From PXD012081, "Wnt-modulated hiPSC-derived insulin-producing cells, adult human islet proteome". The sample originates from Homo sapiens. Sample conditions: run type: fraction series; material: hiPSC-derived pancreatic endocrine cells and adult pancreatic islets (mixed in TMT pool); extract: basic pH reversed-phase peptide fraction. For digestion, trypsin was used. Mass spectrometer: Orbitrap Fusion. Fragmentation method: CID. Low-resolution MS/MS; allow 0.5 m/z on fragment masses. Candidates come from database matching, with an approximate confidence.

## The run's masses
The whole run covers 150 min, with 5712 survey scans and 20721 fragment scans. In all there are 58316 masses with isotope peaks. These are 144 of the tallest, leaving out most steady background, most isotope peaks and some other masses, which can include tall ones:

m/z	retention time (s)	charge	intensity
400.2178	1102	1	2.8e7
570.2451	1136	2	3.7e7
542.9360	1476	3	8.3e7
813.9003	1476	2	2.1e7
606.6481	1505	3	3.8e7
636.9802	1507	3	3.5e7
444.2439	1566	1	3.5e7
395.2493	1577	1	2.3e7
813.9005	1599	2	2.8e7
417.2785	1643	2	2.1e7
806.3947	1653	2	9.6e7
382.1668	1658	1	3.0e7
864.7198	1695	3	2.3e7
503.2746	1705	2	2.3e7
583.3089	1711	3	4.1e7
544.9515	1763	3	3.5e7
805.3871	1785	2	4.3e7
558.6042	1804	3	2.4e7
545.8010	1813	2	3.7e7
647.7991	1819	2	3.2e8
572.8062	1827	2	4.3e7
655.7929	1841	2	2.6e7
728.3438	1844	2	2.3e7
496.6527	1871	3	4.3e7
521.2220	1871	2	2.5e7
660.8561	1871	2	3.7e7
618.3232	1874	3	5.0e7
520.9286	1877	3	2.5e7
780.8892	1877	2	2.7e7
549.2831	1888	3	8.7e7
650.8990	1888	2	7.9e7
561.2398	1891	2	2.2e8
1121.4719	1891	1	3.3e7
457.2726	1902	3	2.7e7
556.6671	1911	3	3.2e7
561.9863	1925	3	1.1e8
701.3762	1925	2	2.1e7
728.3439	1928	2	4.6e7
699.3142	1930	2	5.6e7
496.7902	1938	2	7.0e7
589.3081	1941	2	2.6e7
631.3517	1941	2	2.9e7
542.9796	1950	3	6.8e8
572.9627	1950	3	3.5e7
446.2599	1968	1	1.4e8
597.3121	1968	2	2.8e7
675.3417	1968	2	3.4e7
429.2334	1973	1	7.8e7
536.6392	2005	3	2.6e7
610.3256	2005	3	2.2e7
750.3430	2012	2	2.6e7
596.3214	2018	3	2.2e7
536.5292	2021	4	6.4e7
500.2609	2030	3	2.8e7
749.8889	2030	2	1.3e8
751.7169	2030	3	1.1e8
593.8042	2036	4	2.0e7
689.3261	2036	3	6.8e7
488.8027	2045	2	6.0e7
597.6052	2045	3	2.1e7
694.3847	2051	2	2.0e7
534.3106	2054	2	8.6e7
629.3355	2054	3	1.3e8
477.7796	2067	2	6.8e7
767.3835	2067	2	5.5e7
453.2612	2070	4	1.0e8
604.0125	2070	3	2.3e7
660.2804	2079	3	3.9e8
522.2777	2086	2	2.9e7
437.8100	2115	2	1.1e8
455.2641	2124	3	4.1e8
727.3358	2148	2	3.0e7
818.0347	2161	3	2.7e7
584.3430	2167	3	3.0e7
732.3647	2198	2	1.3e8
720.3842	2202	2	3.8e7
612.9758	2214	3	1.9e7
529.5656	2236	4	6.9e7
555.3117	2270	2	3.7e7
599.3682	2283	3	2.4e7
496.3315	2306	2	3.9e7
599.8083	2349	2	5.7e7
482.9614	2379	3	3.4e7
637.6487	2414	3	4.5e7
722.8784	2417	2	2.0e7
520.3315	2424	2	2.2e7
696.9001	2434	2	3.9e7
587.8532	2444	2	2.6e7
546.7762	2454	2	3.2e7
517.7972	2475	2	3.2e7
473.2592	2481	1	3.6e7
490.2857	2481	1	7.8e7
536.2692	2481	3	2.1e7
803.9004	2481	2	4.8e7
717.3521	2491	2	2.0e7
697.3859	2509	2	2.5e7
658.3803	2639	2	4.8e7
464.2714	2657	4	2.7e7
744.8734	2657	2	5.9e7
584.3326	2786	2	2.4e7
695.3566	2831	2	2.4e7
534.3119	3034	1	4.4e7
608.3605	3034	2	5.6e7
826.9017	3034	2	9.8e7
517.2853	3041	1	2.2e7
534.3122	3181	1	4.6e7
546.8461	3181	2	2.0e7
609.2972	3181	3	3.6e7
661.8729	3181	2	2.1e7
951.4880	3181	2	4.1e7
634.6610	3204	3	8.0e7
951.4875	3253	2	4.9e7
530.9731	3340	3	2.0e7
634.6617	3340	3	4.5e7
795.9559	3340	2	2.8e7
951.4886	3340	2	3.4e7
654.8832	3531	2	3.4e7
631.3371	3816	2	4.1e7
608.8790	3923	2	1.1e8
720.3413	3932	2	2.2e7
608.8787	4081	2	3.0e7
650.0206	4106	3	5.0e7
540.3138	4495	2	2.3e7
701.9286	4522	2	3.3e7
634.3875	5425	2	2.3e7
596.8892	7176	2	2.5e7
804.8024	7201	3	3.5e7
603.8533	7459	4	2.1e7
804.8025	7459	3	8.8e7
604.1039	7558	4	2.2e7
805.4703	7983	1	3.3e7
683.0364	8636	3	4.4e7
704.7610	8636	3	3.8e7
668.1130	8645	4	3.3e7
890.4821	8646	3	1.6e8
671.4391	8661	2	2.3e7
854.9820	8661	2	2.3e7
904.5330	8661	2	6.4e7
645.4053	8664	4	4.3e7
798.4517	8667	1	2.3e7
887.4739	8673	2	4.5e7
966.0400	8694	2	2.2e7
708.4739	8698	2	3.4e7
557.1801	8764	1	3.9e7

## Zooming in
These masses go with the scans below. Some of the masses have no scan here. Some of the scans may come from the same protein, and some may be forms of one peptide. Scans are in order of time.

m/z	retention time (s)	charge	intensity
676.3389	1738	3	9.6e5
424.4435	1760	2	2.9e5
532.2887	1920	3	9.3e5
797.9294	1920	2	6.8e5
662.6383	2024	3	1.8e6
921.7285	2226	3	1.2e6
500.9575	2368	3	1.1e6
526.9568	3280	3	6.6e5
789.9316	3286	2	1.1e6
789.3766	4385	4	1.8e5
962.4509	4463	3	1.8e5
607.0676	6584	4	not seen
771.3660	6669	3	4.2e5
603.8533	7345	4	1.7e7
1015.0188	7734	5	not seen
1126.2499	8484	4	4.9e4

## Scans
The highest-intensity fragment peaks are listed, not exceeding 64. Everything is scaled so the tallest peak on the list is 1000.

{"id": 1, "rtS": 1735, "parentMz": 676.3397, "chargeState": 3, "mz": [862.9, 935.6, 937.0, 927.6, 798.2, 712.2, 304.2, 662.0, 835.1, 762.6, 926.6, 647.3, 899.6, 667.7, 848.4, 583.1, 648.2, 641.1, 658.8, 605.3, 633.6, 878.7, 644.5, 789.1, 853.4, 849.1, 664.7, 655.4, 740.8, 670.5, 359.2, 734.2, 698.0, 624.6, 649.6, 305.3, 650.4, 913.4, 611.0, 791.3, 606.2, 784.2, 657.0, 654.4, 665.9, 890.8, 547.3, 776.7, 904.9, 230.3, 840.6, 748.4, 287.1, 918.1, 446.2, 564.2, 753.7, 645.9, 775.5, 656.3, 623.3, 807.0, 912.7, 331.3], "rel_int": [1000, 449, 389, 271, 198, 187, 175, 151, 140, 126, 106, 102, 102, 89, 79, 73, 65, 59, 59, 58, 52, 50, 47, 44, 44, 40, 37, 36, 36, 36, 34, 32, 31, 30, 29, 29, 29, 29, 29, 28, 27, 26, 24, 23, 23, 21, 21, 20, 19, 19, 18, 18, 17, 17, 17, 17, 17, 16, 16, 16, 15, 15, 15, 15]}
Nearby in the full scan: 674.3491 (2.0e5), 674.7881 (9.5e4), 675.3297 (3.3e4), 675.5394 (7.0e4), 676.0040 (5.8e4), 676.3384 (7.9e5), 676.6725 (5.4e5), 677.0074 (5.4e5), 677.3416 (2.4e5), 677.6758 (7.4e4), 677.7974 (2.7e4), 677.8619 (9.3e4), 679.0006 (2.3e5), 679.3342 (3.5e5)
Candidate: [+229.1629]-ESTEMK[+229.1629]EETAEER
Probability correct: 99%
Protein: E3 ubiquitin-protein ligase RNF123 (RNF123, Q5XPI4)
Annotation: 304.2 = y2, 359.2 = b1, 547.3 = b3, 605.3 = y5, 606.2 = y5 M+1, 611.0 = y8^2, 647.3 = b7^2, 667.7 = y9-H2O^2 or y9-NH3^2, 712.2 = b8^2, 734.2 = y6, 740.8 = y10^2, 762.6 = b9^2, 798.2 = b10^2, 835.1 = y12^2, 862.9 = b11^2

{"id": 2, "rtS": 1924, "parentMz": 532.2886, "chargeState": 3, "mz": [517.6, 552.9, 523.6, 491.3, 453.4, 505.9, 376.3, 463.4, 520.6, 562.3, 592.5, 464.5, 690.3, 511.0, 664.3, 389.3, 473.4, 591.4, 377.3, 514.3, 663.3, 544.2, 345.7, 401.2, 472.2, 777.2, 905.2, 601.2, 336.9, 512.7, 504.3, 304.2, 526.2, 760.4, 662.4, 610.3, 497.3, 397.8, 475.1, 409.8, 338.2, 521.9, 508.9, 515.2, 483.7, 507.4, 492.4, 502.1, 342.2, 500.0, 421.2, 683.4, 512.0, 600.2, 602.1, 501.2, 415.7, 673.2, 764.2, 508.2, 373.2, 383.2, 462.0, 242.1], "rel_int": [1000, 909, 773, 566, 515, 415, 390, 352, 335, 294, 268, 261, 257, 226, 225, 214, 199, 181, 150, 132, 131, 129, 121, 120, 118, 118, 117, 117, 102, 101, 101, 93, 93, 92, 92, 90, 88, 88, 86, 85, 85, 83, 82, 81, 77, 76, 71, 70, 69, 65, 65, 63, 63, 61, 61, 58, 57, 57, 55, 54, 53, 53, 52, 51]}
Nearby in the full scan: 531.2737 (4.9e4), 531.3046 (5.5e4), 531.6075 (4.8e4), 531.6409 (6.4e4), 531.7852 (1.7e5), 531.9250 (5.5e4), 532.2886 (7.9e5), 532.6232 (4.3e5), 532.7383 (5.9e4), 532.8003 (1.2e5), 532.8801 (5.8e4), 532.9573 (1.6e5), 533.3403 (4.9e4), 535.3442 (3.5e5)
Candidate: [+229.1629]-AESM[+15.9949]LQQADK[+229.1629]
Probability correct: 99%
Protein: Plastin-3 (PLS3, P13797)
Annotation: 345.7 = y4^2, 376.3 = y1, 389.3 = b5^2, 409.8 = y5^2, 453.4 = b6^2, 491.3 = y2, 492.4 = y2 M+1, 517.6 = b7^2, 552.9 = b8^2, 562.3 = y3, 610.3 = b9^2, 664.3 = b4, 690.3 = y4

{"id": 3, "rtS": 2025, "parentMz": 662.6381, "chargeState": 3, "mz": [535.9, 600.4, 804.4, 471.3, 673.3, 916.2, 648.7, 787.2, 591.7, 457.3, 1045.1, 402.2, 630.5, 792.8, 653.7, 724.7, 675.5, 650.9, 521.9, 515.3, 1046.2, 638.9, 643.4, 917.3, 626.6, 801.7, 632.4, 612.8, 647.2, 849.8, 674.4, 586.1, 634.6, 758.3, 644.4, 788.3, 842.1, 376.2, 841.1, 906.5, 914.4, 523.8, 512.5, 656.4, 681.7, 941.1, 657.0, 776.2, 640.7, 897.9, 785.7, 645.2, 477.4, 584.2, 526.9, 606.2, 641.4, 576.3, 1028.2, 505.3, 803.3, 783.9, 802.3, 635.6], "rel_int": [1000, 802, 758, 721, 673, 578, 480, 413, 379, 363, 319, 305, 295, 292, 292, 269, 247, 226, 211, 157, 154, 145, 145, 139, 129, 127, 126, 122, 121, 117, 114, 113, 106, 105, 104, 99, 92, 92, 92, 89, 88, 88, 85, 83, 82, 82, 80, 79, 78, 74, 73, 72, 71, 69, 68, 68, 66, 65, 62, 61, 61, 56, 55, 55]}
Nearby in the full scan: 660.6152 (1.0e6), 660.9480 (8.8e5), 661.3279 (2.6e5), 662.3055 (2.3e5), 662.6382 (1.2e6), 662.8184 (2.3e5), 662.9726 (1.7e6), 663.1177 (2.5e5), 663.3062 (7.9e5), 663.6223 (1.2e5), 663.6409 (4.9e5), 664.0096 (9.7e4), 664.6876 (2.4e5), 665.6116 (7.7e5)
Candidate: [+229.1629]-GDLC[+57.0215]EHEENPC[+57.0215]QLR
Probability correct: 99%
Protein: Basement membrane-specific heparan sulfate proteoglycan core protein (HSPG2, P98160)
Annotation: 402.2 = b2, 471.3 = b6^2, 515.3 = b3, 526.9 = b7-H2O^2, 535.9 = b7^2, 576.3 = y4, 591.7 = y9^2, 600.4 = b8^2, 656.4 = y10^2 or y5-NH3, 673.3 = y5, 674.4 = y5 M+1, 675.5 = b4, 783.9 = y12-H2O^2, 785.7 = b11^2, 787.2 = y6, 788.3 = y6 M+1, 792.8 = y12^2, 804.4 = b5, 849.8 = b12^2, 906.5 = b13^2

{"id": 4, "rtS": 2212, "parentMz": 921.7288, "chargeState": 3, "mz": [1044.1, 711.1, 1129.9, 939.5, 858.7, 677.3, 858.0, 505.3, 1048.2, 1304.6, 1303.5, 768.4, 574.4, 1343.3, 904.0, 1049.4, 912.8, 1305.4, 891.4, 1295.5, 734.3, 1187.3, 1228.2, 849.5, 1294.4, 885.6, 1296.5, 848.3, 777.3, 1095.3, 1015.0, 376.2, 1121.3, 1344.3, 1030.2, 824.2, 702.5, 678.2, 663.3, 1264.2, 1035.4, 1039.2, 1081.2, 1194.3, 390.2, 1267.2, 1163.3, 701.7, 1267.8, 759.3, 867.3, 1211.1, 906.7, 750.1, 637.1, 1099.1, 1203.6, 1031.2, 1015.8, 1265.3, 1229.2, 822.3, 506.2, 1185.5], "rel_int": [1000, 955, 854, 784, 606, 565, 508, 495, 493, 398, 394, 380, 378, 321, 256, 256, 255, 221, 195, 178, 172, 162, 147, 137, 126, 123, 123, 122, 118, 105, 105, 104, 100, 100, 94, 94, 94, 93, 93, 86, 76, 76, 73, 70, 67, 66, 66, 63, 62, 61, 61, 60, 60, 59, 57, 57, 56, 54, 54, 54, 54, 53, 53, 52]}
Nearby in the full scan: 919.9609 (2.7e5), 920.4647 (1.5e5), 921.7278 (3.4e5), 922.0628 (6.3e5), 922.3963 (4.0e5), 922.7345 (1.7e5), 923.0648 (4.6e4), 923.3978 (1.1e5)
Candidate: [+229.1629]-C[+57.0215]DGDFDC[+57.0215]EDRTDEANC[+57.0215]PTK[+229.1629]
Probability correct: 99%
Protein: Basement membrane-specific heparan sulfate proteoglycan core protein (HSPG2, P98160)
Annotation: 376.2 = y1, 390.2 = b1, 505.3 = b2, 506.2 = b2 M+1, 574.4 = y3, 663.3 = b9-H2O^2, 677.3 = b4, 678.2 = b4 M+1, 701.7 = y10-H2O^2, 711.1 = y10^2, 734.3 = y4, 759.3 = y11-H2O^2, 768.4 = y11^2, 848.3 = y5, 849.5 = b12-H2O^2, 858.7 = b12^2, 904.0 = y13-H2O^2, 912.8 = y13^2, 939.5 = b6, 1044.1 = y15^2, 1048.2 = y7, 1081.2 = b7-H2O, 1095.3 = b16^2, 1129.9 = y17^2, 1163.3 = y8, 1185.5 = b18-H2O^2, 1187.3 = y18^2, 1194.3 = b18^2, 1228.2 = b8, 1229.2 = b8 M+1, 1343.3 = b9, 1344.3 = b9 M+1

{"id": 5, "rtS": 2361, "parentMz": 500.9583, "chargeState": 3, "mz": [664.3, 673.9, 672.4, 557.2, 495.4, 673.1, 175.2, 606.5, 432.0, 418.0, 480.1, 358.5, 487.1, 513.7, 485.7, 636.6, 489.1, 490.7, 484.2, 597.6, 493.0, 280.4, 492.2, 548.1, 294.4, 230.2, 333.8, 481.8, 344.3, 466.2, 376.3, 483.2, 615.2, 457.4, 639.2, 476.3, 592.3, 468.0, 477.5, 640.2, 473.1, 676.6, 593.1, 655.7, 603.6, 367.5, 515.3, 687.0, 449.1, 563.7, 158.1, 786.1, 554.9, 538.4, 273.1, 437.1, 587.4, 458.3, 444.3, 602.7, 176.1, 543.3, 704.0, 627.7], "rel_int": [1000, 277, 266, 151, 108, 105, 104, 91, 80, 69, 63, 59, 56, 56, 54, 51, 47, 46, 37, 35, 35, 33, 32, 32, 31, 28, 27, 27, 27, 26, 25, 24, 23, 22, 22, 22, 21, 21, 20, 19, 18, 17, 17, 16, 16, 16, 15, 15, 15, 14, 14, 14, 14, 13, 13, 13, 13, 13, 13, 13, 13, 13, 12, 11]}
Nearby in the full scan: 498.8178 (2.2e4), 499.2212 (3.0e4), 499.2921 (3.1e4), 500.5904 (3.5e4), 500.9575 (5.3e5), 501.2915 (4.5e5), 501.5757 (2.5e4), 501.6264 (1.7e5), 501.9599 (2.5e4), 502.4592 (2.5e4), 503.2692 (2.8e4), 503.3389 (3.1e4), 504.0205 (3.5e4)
Candidate: [+229.1629]-K[+229.1629]QFYSVDR
Probability correct: 98%
Protein: 1-phosphatidylinositol 4,5-bisphosphate phosphodiesterase gamma-1 (PLCG1, P19174)
Annotation: 175.2 = y1, 432.0 = b3^2, 476.3 = y4, 495.4 = precursor-H2O^3, 557.2 = b5^2, 606.5 = b6^2, 639.2 = y5, 664.3 = b7^2

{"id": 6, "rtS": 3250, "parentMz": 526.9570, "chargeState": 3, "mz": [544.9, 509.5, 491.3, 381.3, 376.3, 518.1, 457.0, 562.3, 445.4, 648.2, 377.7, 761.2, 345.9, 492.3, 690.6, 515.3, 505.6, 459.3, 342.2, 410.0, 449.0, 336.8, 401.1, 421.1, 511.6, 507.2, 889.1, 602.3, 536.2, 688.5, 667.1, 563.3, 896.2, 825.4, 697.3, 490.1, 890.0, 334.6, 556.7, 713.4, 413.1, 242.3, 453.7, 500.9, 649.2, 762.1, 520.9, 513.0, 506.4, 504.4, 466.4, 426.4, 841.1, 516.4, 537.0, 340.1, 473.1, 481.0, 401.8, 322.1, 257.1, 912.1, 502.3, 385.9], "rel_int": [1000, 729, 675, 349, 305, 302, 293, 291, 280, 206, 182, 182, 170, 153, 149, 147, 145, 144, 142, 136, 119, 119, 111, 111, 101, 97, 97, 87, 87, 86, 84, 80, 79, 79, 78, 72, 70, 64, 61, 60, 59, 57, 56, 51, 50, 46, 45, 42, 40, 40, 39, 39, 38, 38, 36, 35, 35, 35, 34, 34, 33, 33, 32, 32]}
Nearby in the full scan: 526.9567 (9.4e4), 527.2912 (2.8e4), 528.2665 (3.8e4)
Against scan 2, this peptide measures about 15.99 Da lighter. Recurring here: scan 2's y1, y2, y3, y4, y4^2 and y5^2. Moved by the same mass, divided by the ion's charge: that scan's b4 to 648.2, b5^2 to 381.3, b6^2 to 445.4, b7^2 to 509.5, b8^2 to 544.9.
Candidate: [+229.1629]-AESMLQQADK[+229.1629]
Probability correct: 99%
Protein: Plastin-3 (PLS3, P13797)
Annotation: 345.9 = y4^2, 376.3 = y1, 381.3 = b5^2, 410.0 = y5^2, 445.4 = b6^2, 466.4 = y6^2, 491.3 = y2, 492.3 = y2 M+1, 509.5 = b7^2, 544.9 = b8^2, 562.3 = y3, 563.3 = y3 M+1, 602.3 = b9^2, 648.2 = b4, 649.2 = b4 M+1, 690.6 = y4, 761.2 = b5, 762.1 = b5 M+1

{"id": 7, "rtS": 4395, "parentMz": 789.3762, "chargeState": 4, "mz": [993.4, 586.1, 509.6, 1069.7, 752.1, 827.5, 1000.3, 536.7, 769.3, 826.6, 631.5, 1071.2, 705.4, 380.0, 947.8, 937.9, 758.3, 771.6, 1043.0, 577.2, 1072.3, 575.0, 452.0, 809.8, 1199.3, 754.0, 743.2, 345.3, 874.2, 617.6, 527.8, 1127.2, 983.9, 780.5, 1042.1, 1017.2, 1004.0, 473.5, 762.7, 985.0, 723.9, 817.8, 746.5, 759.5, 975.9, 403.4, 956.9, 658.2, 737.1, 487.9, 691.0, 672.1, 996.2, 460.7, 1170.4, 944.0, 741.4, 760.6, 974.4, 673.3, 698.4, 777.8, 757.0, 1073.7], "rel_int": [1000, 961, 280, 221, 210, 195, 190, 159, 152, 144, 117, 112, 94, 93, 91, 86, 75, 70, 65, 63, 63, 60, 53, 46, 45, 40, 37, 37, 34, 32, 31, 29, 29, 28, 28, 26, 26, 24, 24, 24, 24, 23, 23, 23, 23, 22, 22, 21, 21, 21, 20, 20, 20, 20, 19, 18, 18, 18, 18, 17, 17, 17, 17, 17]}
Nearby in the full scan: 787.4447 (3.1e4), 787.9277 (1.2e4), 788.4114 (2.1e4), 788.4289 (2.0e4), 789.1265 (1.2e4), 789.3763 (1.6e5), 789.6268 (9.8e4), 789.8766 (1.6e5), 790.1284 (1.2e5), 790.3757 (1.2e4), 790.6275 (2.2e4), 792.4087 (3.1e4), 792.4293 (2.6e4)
Candidate: [+229.1629]-DSAQRDDMIFEDC[+57.0215]GDVPSEPK[+229.1629]ER
Probability correct: 99%
Protein: Sodium/potassium-transporting ATPase subunit beta-1 (ATP1B1, P05026)
Annotation: 380.0 = y4^2, 487.9 = y6^2, 509.6 = b7^2, 536.7 = y7^2, 586.1 = y8^2, 631.5 = b9^2, 752.1 = y11^2, 758.3 = y4, 759.5 = y4 M+1, 769.3 = b11^2 or b5-H2O, 826.6 = b12^2, 947.8 = y14^2, 993.4 = b15^2, 1000.3 = b7-NH3, 1004.0 = y15^2, 1069.7 = y16^2, 1071.2 = y7, 1072.3 = y7 M+1, 1127.2 = y17^2

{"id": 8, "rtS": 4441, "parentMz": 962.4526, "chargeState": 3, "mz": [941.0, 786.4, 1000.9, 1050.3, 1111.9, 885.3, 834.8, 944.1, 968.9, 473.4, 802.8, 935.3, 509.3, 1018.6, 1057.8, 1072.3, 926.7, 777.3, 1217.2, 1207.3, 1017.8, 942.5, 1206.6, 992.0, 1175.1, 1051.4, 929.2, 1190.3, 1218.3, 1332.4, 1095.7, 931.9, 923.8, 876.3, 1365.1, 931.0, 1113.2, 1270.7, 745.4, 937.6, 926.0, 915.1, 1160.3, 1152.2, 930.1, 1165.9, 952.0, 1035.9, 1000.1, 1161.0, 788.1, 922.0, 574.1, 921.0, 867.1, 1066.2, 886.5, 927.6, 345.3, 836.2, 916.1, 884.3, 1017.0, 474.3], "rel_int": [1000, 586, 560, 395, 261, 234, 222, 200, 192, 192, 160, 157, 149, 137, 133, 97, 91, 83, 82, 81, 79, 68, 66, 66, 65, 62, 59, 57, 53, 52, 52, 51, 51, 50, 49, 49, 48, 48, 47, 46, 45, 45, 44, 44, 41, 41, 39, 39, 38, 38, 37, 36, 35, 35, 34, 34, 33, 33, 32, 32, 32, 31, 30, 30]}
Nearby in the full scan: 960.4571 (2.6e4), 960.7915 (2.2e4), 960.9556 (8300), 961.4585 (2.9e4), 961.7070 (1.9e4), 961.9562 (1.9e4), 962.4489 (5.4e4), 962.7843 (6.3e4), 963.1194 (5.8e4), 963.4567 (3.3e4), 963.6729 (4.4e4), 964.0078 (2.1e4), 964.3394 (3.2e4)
Candidate: [+229.1629]-DSAQRDDM[+15.9949]IFEDC[+57.0215]GDVPSEPK[+229.1629]
Probability correct: 99%
Protein: Sodium/potassium-transporting ATPase subunit beta-1 (ATP1B1, P05026)
Annotation: 473.4 = y2, 474.3 = y2 M+1, 509.3 = b7^2, 777.3 = b11^2, 786.4 = y5, 834.8 = b12^2, 885.3 = y6 or b6-NH3, 915.1 = b13^2, 935.3 = y14^2, 1000.9 = b15^2 or y7, 1050.3 = y16^2, 1057.8 = y8, 1207.3 = b19^2

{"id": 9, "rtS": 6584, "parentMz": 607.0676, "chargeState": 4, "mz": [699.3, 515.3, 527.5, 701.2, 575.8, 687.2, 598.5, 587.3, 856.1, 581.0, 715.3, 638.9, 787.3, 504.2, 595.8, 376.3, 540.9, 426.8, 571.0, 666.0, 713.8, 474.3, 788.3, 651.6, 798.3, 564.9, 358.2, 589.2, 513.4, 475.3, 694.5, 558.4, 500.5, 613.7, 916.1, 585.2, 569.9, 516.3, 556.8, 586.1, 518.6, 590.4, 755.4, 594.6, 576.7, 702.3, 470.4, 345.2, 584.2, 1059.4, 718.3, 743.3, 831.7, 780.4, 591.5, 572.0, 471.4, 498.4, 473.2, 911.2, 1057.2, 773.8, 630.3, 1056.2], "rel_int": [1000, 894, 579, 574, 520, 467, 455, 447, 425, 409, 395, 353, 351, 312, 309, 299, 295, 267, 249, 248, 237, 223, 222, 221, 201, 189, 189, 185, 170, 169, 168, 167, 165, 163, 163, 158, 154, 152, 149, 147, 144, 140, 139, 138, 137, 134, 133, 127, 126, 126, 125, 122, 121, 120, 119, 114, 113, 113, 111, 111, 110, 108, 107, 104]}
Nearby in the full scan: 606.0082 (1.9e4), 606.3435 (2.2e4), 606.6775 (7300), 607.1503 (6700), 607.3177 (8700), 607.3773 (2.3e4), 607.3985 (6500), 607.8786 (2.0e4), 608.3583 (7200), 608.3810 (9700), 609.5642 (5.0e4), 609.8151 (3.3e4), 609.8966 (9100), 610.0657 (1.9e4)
Candidate: [+229.1629]-DQIDSQHYPIFHQLEAVR
Probability correct: 98%
Protein: Phenylalanine--tRNA ligase, mitochondrial (FARS2, O95363)
Annotation: 345.2 = y3 or b1, 426.8 = y7^2, 473.2 = b2, 474.3 = y4, 504.2 = y12^3, 556.8 = y9^2, 558.4 = a3, 575.8 = y14^3, 587.3 = y5, 687.2 = y11^2, 701.2 = b4, 702.3 = b4 M+1, 713.8 = b10^2, 715.3 = y6, 755.4 = y12^2, 787.3 = b11^2, 856.1 = b12^2

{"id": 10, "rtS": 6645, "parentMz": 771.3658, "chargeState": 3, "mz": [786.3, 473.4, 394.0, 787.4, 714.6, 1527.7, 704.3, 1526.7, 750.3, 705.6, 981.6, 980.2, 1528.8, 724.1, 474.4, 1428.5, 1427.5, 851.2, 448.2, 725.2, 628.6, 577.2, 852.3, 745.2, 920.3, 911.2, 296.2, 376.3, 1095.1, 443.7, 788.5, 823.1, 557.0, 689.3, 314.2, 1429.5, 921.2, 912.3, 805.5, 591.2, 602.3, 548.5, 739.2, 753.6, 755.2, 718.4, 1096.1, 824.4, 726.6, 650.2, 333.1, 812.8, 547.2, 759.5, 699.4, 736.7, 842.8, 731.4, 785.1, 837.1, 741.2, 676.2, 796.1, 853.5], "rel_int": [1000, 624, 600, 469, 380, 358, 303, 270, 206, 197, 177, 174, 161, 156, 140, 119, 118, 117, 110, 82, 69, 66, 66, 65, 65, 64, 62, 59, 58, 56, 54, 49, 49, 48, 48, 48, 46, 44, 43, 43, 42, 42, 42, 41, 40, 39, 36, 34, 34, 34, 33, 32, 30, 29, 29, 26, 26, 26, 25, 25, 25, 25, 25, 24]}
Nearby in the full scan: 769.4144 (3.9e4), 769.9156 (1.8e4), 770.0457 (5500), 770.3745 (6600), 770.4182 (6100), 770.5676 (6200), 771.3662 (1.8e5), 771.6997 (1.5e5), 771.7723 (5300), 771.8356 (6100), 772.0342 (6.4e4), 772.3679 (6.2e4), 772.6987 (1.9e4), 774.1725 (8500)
Against scan 8, the neutral mass is about 573.26 Da lighter. Shared peaks include that scan's y2 and y5. Moved by the same mass, divided by the ion's charge: that scan's b19^2 to 920.3 (b14^2 here).
Candidate: [+229.1629]-DDMIFEDC[+57.0215]GDVPSEPK[+229.1629]
Probability correct: 99%
Protein: Sodium/potassium-transporting ATPase subunit beta-1 (ATP1B1, P05026)
Annotation: 376.3 = y1, 394.0 = y5^2, 473.4 = y2, 474.4 = y2 M+1, 591.2 = b3, 602.3 = y3, 689.3 = y4, 704.3 = b4, 705.6 = b10-H2O^2 or b10-NH3^2, 714.6 = b10^2, 731.4 = y11^2, 786.3 = y5, 787.4 = y5 M+1, 851.2 = b5, 852.3 = b5 M+1, 911.2 = b14-H2O^2, 920.3 = b14^2, 980.2 = b6, 1427.5 = b10, 1428.5 = b10 M+1, 1526.7 = b11

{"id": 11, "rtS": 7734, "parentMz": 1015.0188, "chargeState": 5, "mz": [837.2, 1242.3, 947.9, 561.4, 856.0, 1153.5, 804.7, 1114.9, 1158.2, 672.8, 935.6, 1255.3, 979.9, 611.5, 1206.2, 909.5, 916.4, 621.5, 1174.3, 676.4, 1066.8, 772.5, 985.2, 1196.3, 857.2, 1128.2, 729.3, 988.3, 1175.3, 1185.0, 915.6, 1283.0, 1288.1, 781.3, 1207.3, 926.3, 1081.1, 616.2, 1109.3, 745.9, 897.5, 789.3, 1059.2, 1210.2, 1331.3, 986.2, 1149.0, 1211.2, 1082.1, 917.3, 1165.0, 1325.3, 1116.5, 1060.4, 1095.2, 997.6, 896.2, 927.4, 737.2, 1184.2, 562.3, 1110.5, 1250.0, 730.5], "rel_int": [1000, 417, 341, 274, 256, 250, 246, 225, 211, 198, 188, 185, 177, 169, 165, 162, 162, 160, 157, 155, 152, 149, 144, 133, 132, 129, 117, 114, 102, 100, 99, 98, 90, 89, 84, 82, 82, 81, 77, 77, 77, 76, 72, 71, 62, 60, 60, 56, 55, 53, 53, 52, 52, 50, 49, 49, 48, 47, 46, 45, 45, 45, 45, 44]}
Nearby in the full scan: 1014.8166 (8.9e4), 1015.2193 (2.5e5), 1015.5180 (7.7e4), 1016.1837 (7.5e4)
Candidate: [+229.1629]-DYLC[+57.0215]DGQEDC[+57.0215]EDGSDELDC[+57.0215]GPPPPC[+57.0215]EPNEFPC[+57.0215]GN[+0.9840]GHC[+57.0215]ALK[+229.1629] picked at isotope +1
Probability correct: 70%
Next best: something unlisted - 30%
Protein: Basement membrane-specific heparan sulfate proteoglycan core protein (HSPG2, P98160), if the peptide is right
Annotation: 621.5 = b3, 745.9 = y11^2, 781.3 = b4, 837.2 = y20^3, 856.0 = y21^3, 897.5 = y6-NH3, 947.9 = y23^3, 1206.2 = y19^2, 1283.0 = y21^2

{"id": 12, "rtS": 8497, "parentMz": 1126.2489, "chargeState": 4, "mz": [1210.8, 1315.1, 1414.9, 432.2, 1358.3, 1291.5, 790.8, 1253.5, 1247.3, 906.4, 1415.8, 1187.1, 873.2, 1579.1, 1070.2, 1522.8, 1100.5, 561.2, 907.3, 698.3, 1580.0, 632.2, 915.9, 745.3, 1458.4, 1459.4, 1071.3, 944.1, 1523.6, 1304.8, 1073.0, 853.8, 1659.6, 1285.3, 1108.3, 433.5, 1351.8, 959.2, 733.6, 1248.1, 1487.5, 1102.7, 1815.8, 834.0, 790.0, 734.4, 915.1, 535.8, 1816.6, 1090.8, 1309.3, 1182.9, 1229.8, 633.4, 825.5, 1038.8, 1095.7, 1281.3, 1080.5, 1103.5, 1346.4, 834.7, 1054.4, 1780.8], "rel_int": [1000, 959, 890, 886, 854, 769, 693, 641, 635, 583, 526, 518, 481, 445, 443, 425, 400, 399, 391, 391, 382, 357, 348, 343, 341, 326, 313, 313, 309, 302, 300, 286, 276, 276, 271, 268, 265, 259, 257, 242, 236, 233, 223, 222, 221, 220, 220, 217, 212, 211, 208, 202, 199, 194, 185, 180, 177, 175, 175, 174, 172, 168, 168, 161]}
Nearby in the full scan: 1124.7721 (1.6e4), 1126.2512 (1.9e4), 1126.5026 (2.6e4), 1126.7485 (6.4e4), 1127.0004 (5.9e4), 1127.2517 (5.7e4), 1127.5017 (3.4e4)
Candidate: [+229.1629]-C[+57.0215]VHGQC[+57.0215]VPLDALSYSC[+57.0215]QC[+57.0215]QDGYSGALC[+57.0215]NQAGALAEPC[+57.0215]R
Probability correct: 99%
Protein: Slit homolog 1 protein (SLIT1, O75093)
Annotation: 432.2 = y3, 535.8 = b7^2, 561.2 = y4, 632.2 = y5, 698.3 = b10^2, 745.3 = y6, 790.8 = b12^2, 834.0 = b13^2, 873.2 = y8, 915.9 = b14^2, 944.1 = y9, 959.2 = b15^2, 1038.8 = b16^2, 1054.4 = y10-H2O, 1182.9 = b18^2, 1247.3 = b19^2, 1304.8 = b20^2, 1346.4 = y12, 1414.9 = b22^2, 1458.4 = b23^2, 1579.1 = b26^2, 1659.6 = y30-NH3^2 or y30-H2O^2

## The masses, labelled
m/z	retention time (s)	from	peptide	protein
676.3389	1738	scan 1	[+229.1629]-ESTEMK[+229.1629]EETAEER	RNF123
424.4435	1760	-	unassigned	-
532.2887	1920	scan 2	[+229.1629]-AESM[+15.9949]LQQADK[+229.1629]	PLS3
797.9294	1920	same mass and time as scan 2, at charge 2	[+229.1629]-AESM[+15.9949]LQQADK[+229.1629]	PLS3
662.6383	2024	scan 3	[+229.1629]-GDLC[+57.0215]EHEENPC[+57.0215]QLR	HSPG2
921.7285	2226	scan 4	[+229.1629]-C[+57.0215]DGDFDC[+57.0215]EDRTDEANC[+57.0215]PTK[+229.1629]	HSPG2
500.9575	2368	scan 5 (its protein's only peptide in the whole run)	[+229.1629]-K[+229.1629]QFYSVDR	PLCG1 (rests on one peptide)
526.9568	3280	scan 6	[+229.1629]-AESMLQQADK[+229.1629]	PLS3
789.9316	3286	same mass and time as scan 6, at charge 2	[+229.1629]-AESMLQQADK[+229.1629]	PLS3
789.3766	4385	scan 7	[+229.1629]-DSAQRDDMIFEDC[+57.0215]GDVPSEPK[+229.1629]ER	ATP1B1
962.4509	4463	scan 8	[+229.1629]-DSAQRDDM[+15.9949]IFEDC[+57.0215]GDVPSEPK[+229.1629]	ATP1B1
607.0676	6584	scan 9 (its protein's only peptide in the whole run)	[+229.1629]-DQIDSQHYPIFHQLEAVR	FARS2 (rests on one peptide)
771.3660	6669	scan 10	[+229.1629]-DDMIFEDC[+57.0215]GDVPSEPK[+229.1629]	ATP1B1
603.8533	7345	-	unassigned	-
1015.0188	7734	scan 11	[+229.1629]-DYLC[+57.0215]DGQEDC[+57.0215]EDGSDELDC[+57.0215]GPPPPC[+57.0215]EPNEFPC[+57.0215]GN[+0.9840]GHC[+57.0215]ALK[+229.1629] picked at isotope +1 (uncertain)	HSPG2, if the peptide is right
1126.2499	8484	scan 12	[+229.1629]-C[+57.0215]VHGQC[+57.0215]VPLDALSYSC[+57.0215]QC[+57.0215]QDGYSGALC[+57.0215]NQAGALAEPC[+57.0215]R	SLIT1

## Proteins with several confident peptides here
- Scans 3 and 4: 2 peptides of Basement membrane-specific heparan sulfate proteoglycan core protein (HSPG2, P98160). These scans cover residues 344-362 and 4137-4150 of its 4391 residues. Scan 11 may belong here too.
- Scans 7, 8 and 10: 3 peptides of Sodium/potassium-transporting ATPase subunit beta-1 (ATP1B1, P05026). These scans cover residues 114-136 of its 303 residues.